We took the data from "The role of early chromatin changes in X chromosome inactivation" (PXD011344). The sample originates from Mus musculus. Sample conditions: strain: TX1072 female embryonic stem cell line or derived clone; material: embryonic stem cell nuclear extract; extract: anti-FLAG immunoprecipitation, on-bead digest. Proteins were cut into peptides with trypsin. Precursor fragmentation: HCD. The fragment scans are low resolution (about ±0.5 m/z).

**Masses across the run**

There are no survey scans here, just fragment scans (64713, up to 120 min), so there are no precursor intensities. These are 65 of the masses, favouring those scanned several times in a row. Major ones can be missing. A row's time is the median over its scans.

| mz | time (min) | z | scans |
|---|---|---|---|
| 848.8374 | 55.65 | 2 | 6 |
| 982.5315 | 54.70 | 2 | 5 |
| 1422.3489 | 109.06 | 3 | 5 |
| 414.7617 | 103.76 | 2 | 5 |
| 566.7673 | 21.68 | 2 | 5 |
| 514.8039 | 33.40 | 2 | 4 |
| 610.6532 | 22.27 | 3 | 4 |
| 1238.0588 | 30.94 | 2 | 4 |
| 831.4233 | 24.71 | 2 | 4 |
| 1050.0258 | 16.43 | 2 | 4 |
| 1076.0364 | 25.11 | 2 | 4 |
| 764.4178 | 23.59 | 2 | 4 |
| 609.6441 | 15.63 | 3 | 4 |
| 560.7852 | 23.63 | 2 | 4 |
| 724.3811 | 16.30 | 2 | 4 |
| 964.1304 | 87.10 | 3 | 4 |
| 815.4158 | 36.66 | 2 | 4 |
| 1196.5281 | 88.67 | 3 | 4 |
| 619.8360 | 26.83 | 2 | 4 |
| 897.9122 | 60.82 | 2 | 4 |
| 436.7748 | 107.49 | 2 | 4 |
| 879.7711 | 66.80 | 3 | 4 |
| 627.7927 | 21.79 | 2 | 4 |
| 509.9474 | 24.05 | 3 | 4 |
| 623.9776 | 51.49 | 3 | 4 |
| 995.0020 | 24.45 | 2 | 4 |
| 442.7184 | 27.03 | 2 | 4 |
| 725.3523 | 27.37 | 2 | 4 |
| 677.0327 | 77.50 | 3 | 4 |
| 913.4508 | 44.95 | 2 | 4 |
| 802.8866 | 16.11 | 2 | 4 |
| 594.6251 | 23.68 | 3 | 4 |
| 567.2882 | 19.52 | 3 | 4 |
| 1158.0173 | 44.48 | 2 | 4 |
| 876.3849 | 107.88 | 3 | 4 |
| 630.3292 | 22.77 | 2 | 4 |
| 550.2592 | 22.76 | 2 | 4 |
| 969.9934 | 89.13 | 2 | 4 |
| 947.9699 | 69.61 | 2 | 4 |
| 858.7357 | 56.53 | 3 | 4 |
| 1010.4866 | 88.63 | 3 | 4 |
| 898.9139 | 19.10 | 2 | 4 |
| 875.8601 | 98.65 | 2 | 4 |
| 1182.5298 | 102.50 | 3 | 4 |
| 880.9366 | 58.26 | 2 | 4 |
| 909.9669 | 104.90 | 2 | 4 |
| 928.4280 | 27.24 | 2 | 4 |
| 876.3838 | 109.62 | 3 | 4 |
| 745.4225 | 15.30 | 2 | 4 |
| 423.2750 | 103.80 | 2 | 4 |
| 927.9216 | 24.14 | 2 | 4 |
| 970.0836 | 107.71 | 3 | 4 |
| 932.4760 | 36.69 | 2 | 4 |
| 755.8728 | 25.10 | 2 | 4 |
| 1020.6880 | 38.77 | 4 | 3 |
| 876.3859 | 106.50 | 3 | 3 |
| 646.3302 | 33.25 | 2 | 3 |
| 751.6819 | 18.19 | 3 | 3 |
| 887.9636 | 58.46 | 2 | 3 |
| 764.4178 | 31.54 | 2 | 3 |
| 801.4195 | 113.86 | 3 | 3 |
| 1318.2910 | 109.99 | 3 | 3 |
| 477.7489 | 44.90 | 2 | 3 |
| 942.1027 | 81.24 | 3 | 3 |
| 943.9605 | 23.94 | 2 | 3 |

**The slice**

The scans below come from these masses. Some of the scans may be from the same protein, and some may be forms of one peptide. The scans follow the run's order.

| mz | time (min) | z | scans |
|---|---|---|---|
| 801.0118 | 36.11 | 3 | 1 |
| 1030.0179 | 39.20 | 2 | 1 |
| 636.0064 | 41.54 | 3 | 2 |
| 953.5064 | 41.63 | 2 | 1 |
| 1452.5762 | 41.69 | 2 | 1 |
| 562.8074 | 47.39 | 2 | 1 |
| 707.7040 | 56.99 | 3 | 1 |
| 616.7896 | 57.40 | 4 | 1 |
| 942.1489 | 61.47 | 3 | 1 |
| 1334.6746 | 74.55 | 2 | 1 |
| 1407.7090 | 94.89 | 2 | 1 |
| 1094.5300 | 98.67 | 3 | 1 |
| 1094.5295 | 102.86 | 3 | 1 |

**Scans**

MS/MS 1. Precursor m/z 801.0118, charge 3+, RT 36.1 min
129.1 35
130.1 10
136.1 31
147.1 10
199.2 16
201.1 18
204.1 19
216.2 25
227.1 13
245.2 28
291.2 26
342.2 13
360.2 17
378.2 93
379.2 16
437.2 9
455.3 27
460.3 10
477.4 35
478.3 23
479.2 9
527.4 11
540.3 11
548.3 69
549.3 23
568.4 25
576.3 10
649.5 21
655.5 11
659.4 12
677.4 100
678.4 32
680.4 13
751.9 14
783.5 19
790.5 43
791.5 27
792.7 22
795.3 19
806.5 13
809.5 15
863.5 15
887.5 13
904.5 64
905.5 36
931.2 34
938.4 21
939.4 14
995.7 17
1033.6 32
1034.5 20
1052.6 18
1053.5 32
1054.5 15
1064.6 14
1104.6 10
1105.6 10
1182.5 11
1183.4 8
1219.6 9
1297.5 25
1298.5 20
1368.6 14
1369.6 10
Fragment matches:
147.1  y1
204.1  y2
291.2  y3
378.2  y4
477.4  y5
548.3  y6
677.4  y7
790.5  y8
904.5  y9
1033.6  y10
1104.6  y11
1219.6  y12
216.2  b2
680.4  b6
809.5  b7
938.4  b8
1053.5  b9
527.4  b9++
1182.5  b10
1297.5  b11
649.5  b11++
1368.6  b12
806.5  b14++
129.1  y1-H2O
659.4  y7-H2O
887.5  y9-NH3
199.2  b2-NH3
460.3  y5-NH3 or b4-H2O
795.3  precursor-H2O+++
379.2  y4 isotope
549.3  y6 isotope
678.4  y7 isotope
791.5  y8 isotope
905.5  y9 isotope
939.4  b8 isotope
1034.5  y10 isotope
1054.5  b9 isotope
1183.4  b10 isotope
1298.5  b11 isotope
1369.6  b12 isotope
Plausible peptides: {"SKFDSDEEDEDAENLEAVSSGK": 0.99}
Source protein: Arginine/serine-rich protein PNISR (Pnisr, A2AJT4)

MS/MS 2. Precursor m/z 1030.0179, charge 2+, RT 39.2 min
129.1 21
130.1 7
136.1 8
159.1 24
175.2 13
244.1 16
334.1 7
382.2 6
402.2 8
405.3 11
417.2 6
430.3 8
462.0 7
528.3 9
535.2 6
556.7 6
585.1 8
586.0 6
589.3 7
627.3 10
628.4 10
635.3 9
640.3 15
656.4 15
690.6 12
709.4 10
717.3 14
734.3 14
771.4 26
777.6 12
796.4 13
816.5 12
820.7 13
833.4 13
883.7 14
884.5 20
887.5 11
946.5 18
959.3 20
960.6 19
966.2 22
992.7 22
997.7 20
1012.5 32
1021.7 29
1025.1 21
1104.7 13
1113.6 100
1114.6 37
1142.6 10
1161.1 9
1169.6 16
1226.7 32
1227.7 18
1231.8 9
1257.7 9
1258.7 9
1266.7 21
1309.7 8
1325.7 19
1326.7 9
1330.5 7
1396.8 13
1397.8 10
Fragment matches:
175.2  y1
430.3  y4
656.4  y6
887.5  y8
1113.6  y10
1226.7  y11
1325.7  y12
1396.8  y13
535.2  b5
734.3  b7
833.4  b8
946.5  b9
717.3  b7-NH3
816.5  b8-NH3
129.1  a2
635.3  a6
136.1  Y immonium
1114.6  y10 isotope
1227.7  y11 isotope
1326.7  y12 isotope
1397.8  y13 isotope
Plausible peptides: {"VGTNYQAVIPECKPESPAR": 0.99}
Source protein: REST corepressor 2 (Rcor2, Q8C796)

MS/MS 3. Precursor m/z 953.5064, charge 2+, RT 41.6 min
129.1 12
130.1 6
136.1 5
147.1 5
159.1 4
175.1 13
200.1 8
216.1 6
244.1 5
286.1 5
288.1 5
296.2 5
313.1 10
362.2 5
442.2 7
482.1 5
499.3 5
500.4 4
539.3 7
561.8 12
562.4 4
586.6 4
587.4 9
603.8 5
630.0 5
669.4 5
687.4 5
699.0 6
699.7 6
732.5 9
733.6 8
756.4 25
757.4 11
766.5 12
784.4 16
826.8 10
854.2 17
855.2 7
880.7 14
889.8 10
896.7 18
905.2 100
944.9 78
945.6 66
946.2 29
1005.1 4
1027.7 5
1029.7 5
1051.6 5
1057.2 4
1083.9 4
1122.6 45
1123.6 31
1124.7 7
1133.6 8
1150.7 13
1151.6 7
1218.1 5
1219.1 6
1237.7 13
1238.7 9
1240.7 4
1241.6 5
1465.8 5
Fragment matches:
147.1  y1
362.2  y3
562.4  y5
756.4  y7
1122.6  y10
561.8  y10++
1237.7  y11
854.2  y16++
889.8  y17++
200.1  b2
313.1  b3
442.2  b4
499.3  b5
669.4  b7
784.4  b8
1150.7  b11
129.1  y1-H2O
296.2  b3-NH3
482.1  b5-NH3
539.3  b6-NH3
766.5  b8-H2O
1133.6  b11-NH3
880.7  b17++ or y17-H2O++
944.9  precursor-H2O++
757.4  y7 isotope
1123.6  y10 isotope
1151.6  b11 isotope
1238.7  y11 isotope
Plausible peptides: {"QALEGGIDPLRPPEANTK": 0.99}
Source protein: REST corepressor 2 (Rcor2, Q8C796)

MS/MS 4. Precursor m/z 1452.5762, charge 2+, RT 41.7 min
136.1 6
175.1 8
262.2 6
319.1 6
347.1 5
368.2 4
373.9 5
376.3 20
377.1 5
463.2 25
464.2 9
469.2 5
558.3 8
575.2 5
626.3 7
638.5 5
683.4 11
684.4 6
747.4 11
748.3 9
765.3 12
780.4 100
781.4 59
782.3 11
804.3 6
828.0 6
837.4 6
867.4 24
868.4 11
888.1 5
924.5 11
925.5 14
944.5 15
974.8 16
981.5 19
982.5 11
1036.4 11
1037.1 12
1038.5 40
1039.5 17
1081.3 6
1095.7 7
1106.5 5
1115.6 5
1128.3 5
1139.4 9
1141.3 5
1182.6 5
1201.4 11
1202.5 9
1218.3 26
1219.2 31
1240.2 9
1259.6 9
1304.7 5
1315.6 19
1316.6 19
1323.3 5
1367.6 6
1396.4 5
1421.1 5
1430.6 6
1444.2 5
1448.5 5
Fragment matches:
175.1  y1
262.2  y2
319.1  y3
376.3  y4
463.2  y5
626.3  y6
683.4  y7
780.4  y8
867.4  y9
924.5  y10
981.5  y11
1038.5  y12
1201.4  y13
1315.6  y15
1430.6  y16
765.3  b10
575.2  b8-H2O
747.4  b10-H2O
804.3  b11-H2O
1081.3  b13-H2O
1139.4  b14-NH3
136.1  Y immonium
377.1  y4 isotope
464.2  y5 isotope
684.4  y7 isotope
781.4  y8 isotope
868.4  y9 isotope
982.5  y11 isotope
1039.5  y12 isotope
1202.5  y13 isotope
1316.6  y15 isotope
Plausible peptides: {"GGGGYGGSGDGYNGFGNDGGYGGGSPGYSGGSR": 0.99}
Source protein: a variant or close relative of Heterogeneous nuclear ribonucleoprotein A1 (Hnrnpa1, P49312)

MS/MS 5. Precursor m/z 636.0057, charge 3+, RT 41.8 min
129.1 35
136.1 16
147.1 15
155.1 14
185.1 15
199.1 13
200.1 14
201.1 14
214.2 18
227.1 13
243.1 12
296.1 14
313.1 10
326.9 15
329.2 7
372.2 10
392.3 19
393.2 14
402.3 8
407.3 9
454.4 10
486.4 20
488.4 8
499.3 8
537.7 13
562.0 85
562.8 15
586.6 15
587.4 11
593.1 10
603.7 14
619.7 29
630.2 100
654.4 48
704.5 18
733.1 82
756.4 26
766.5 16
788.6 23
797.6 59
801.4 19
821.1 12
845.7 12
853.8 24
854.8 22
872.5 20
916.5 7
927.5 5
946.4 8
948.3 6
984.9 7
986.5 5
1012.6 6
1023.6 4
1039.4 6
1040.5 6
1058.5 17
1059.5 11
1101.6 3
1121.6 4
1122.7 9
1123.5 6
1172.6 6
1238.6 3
Same neutral mass as scan 3, at another charge and at about the same time. Shared peaks include that scan's b2, b3, b5, y1, y7, y10, y10++ and y16++.
Fragment matches:
147.1  y1
756.4  y7
1122.7  y10
562.0  y10++
619.7  y11++
704.5  y13++
733.1  y14++
797.6  y15++
853.8  y16++
200.1  b2
313.1  b3
499.3  b5
129.1  y1-H2O
788.6  y15-H2O++
296.1  b3-NH3
766.5  b8-H2O
821.1  b16-H2O++
630.2  precursor-H2O+++
1123.5  y10 isotope
Plausible peptides: {"QALEGGIDPLRPPEANTK": 0.99}
Source protein: REST corepressor 2 (Rcor2, Q8C796)

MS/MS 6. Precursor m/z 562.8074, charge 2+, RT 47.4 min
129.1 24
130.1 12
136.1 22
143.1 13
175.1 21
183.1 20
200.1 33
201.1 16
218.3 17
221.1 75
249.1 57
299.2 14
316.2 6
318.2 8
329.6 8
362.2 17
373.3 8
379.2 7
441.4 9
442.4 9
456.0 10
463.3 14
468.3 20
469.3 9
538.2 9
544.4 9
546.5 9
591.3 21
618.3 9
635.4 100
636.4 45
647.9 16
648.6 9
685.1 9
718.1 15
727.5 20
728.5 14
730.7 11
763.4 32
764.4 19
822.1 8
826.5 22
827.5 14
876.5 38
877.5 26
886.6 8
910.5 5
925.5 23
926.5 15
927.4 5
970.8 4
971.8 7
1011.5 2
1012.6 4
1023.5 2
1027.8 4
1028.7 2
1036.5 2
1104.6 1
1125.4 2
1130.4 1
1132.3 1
Fragment matches:
175.1  y1
538.2  y4
635.4  y5
318.2  y5++
763.4  y6
876.5  y7
1023.5  y8
249.1  b2
362.2  b3
221.1  a2
136.1  Y immonium
636.4  y5 isotope
764.4  y6 isotope
877.5  y7 isotope
Plausible peptides: {"TFLQPSYLR": 0.90}
Source protein: Predicted gene 17067 (Gm17067, E9Q6S4)

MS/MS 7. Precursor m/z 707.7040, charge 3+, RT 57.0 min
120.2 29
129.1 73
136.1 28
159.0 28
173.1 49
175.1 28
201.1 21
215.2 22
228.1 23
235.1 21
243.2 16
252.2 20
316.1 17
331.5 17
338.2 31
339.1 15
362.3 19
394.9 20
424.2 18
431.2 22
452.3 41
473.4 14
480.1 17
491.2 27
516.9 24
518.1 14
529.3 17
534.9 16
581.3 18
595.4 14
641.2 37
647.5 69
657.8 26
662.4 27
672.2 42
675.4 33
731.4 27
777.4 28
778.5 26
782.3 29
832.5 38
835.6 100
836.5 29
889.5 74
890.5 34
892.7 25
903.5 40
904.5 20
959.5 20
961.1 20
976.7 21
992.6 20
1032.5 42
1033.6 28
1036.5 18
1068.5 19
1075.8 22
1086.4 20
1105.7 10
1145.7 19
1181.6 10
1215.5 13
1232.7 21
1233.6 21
Fragment matches:
175.1  y1
431.2  y3
675.4  y5
394.9  y6++
903.5  y7
1032.5  y8
516.9  y8++
1232.7  y10
835.6  y14++
892.7  y15++
595.4  y15+++
961.1  y16++
641.2  y16+++
201.1  b2
338.2  b3
452.3  b4
662.4  b6
889.5  b8
529.3  y4-NH3
173.1  a2
424.2  a4
890.5  b8 isotope
904.5  y7 isotope
1033.6  y8 isotope
1233.6  y10 isotope
Plausible peptides: {"SLHNPIVQSLEDLEDQKR": 0.99}
Source protein: Kazrin (Kazn, Q69ZS8)

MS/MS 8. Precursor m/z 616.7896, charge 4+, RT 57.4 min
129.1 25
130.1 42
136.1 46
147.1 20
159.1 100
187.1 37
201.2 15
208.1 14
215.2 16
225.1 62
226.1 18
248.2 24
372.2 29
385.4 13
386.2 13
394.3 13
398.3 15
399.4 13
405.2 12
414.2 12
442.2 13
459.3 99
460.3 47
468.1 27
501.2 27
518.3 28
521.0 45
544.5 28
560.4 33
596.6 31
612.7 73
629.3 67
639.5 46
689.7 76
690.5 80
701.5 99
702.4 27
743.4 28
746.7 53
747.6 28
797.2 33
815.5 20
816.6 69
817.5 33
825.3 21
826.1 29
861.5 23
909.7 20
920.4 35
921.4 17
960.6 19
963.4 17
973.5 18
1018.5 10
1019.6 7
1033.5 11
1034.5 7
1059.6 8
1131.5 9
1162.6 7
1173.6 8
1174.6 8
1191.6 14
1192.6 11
Fragment matches:
147.1  y1
248.2  y2
459.3  y4
861.5  y7
960.6  y8
1059.6  y9
1162.6  y10
639.5  y11++
689.7  y12++
746.7  y13++
797.2  y14++
825.3  y15++
225.1  b2
372.2  b3
501.2  b4
629.3  b5
815.5  b6
129.1  y1-H2O
442.2  y4-NH3
973.5  b8 or y17-H2O++
159.1  W immonium
Plausible peptides: {"SHFEQWGTLTDCVVMRDPNTK": 0.99}
Source protein: Heterogeneous nuclear ribonucleoprotein A1 (Hnrnpa1, P49312)

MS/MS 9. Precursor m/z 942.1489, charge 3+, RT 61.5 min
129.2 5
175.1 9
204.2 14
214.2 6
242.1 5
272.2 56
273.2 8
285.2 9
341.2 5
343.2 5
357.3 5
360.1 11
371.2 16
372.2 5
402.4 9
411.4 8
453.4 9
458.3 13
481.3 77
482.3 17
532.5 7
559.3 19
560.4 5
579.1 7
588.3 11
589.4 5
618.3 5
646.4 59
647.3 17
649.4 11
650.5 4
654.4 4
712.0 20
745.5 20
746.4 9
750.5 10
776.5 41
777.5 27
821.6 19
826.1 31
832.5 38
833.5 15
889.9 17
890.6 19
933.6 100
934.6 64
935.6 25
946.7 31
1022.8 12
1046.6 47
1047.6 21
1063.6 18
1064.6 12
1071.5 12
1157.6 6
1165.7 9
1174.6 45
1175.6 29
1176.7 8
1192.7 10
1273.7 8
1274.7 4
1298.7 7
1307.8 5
Fragment matches:
175.1  y1
272.2  y2
371.2  y3
458.3  y4
559.3  y5
646.4  y6
745.5  y7
832.5  y8
933.6  y9
1046.6  y10
1174.6  y11
1273.7  y12
214.2  b2
285.2  b3
481.3  b5
649.4  b7
750.5  b8
821.6  b9
411.4  b9++
1063.6  b11
532.5  b11++
1192.7  b12
1307.8  b13
654.4  b13++
712.0  b14++
776.5  b15++
826.1  b16++
889.9  b17++
946.7  b18++
1157.6  y11-NH3
129.2  a1
453.4  a5
372.2  y3 isotope
482.3  b5 isotope
647.3  y6 isotope
650.5  b7 isotope
746.4  y7 isotope
833.5  y8 isotope
1047.6  y10 isotope
1064.6  b11 isotope
1274.7  y12 isotope
Plausible peptides: {"RGAPVPATALEEDDEVQITSVSTSVPR": 0.99}
Source protein: REST corepressor 2 (Rcor2, Q8C796)

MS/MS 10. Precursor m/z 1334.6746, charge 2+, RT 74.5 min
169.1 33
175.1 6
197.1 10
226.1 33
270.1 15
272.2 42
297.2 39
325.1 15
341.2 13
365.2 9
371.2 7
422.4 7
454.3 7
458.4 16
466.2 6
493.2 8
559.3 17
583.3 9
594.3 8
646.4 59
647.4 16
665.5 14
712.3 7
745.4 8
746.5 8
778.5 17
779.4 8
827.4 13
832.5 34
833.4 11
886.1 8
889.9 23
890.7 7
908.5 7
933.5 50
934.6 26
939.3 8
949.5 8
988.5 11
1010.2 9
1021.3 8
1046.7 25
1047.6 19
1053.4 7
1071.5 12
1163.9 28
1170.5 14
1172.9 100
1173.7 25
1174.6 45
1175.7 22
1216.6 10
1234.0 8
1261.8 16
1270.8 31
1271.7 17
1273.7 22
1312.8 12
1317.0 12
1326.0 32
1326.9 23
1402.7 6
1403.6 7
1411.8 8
Compared with scan 9, the neutral mass is about 156.09 Da lighter. Shared peaks include scan 9's y5, y6, y7, y8, y9, y10, y11 and y12. Moved by the same mass: that scan's b5 to 325.1 (b4 here), b7 to 493.2 (b6 here), b8 to 594.3 (b7 here), b9 to 665.5 (b8 here).
Fragment matches:
175.1  y1
272.2  y2
371.2  y3
458.4  y4
559.3  y5
646.4  y6
745.4  y7
832.5  y8
933.5  y9
1046.7  y10
1174.6  y11
1273.7  y12
1402.7  y13
1172.9  y22++
1270.8  y24++
226.1  b3
325.1  b4
422.4  b5
493.2  b6
594.3  b7
665.5  b8
778.5  b9
1261.8  y24-H2O++
297.2  a4
1326.0  precursor-H2O++
779.4  b9 isotope
833.4  y8 isotope
934.6  y9 isotope
1047.6  y10 isotope
1175.7  y11 isotope
Plausible peptides: {"GAPVPATALEEDDEVQITSVSTSVPR": 0.99}
Source protein: REST corepressor 2 (Rcor2, Q8C796)

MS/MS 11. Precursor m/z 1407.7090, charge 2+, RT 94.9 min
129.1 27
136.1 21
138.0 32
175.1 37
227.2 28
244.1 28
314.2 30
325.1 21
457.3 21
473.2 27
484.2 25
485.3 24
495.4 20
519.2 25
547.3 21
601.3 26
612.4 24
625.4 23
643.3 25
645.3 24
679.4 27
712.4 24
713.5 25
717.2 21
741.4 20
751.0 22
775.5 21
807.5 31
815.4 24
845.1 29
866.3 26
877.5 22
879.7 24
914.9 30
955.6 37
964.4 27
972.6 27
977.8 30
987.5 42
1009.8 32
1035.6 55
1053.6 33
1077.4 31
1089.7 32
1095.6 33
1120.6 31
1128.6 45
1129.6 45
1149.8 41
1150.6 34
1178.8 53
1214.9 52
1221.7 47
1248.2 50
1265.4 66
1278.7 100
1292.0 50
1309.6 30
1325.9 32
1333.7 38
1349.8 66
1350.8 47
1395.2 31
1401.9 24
Fragment matches:
175.1  y1
1035.6  y9
1221.7  y11
1278.7  y12
1349.8  y13
775.5  y15++
1128.6  y21++
1214.9  y23++
1265.4  y24++
987.5  b9
741.4  b7-H2O
1150.6  y10 or b10
136.1  Y immonium
1350.8  y13 isotope
Plausible peptides: {"WVTTASLLDYDTVAGADKFGNICVVR": 0.90}
Source protein: Splicing factor 3B subunit 3 (Sf3b3, Q921M3)

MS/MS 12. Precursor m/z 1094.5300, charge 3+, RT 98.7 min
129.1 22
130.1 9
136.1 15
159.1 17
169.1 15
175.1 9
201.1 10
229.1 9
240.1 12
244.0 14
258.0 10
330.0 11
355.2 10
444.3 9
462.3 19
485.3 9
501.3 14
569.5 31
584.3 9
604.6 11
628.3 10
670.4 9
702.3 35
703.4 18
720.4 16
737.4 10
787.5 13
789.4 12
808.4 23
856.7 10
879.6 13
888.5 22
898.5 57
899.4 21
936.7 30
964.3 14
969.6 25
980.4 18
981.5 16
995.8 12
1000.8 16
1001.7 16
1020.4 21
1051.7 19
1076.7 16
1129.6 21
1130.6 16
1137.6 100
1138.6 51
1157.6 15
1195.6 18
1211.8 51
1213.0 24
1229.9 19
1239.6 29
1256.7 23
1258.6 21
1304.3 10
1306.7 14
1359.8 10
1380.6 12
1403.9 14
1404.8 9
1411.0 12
Fragment matches:
175.1  y1
702.3  y6
898.5  y8
969.6  y9
485.3  y9++
1137.6  y11
569.5  y11++
789.4  b6
888.5  b7
1001.7  b8
501.3  b8++
1129.6  b9
1258.6  b10
787.5  b12++
229.1  y2-NH3
129.1  a1
1380.6  y14 or b25-H2O++
159.1  W immonium
703.4  y6 isotope
899.4  y8 isotope
1130.6  b9 isotope
1138.6  y11 isotope
Plausible peptides: {"RFNLEEVLQEWEAEQDGAPAAPVPTEEAR": 0.90}
Source protein: REST corepressor 2 (Rcor2, Q8C796)

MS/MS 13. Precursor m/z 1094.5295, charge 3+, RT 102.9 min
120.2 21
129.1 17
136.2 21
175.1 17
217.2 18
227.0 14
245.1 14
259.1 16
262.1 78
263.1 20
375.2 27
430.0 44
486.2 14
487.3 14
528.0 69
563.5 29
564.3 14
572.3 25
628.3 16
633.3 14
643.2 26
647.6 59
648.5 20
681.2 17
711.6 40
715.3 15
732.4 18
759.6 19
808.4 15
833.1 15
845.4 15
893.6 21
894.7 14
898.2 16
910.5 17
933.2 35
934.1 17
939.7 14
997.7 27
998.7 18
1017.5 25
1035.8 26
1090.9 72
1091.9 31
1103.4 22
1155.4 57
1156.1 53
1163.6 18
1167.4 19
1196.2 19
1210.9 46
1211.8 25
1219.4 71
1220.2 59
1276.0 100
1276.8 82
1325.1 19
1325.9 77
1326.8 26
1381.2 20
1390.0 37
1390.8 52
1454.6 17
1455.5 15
Fragment matches:
175.1  y1
430.0  y7++
528.0  y9++
563.5  y10++
647.6  y12++
711.6  y14++
833.1  y16++
933.2  y18++
997.7  y19++
1090.9  y20++
1155.4  y21++
1219.4  y22++
1276.0  y23++
1325.1  y24++
1390.0  y25++
1454.6  y26++
262.1  b2
375.2  b3
633.3  b5
732.4  b6
845.4  b7
643.2  y5-NH3
245.1  b2-NH3
486.2  b4-H2O
715.3  b6-NH3
120.2  F immonium
Plausible peptides: {"FNLEEVLQEWEAEQDGAPAAPVPTEEARR": 0.99}
Source protein: REST corepressor 2 (Rcor2, Q8C796)

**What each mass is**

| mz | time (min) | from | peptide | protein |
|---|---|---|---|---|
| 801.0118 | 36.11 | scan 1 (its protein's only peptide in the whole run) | SKFDSDEEDEDAENLEAVSSGK | Pnisr (rests on one peptide) |
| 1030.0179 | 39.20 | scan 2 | VGTNYQAVIPECKPESPAR | Rcor2 |
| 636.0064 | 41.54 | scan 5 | QALEGGIDPLRPPEANTK | Rcor2 |
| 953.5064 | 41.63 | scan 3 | QALEGGIDPLRPPEANTK | Rcor2 |
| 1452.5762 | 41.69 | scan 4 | GGGGYGGSGDGYNGFGNDGGYGGGSPGYSGGSR | a variant or close relative of Hnrnpa1 |
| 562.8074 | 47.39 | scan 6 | TFLQPSYLR | Predicted gene 17067 (E9Q6S4) |
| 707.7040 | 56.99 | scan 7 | SLHNPIVQSLEDLEDQKR | Kazn |
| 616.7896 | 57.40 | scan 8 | SHFEQWGTLTDCVVMRDPNTK | Hnrnpa1 |
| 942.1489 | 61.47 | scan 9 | RGAPVPATALEEDDEVQITSVSTSVPR | Rcor2 |
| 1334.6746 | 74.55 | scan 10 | GAPVPATALEEDDEVQITSVSTSVPR | Rcor2 |
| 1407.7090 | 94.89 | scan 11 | WVTTASLLDYDTVAGADKFGNICVVR | Sf3b3 |
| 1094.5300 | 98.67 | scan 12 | RFNLEEVLQEWEAEQDGAPAAPVPTEEAR | Rcor2 |
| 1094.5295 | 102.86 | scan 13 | FNLEEVLQEWEAEQDGAPAAPVPTEEARR | Rcor2 |

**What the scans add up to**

- Scans 2, 3, 5, 9, 10, 12 and 13: 6 peptides of REST corepressor 2 (Rcor2, Q8C796). These scans cover residues 48-66, 310-327 and 376-431 of its 523 residues.
- Scans 4 and 8: 2 peptides of Heterogeneous nuclear ribonucleoprotein A1 (Hnrnpa1, P49312) or of its close relatives.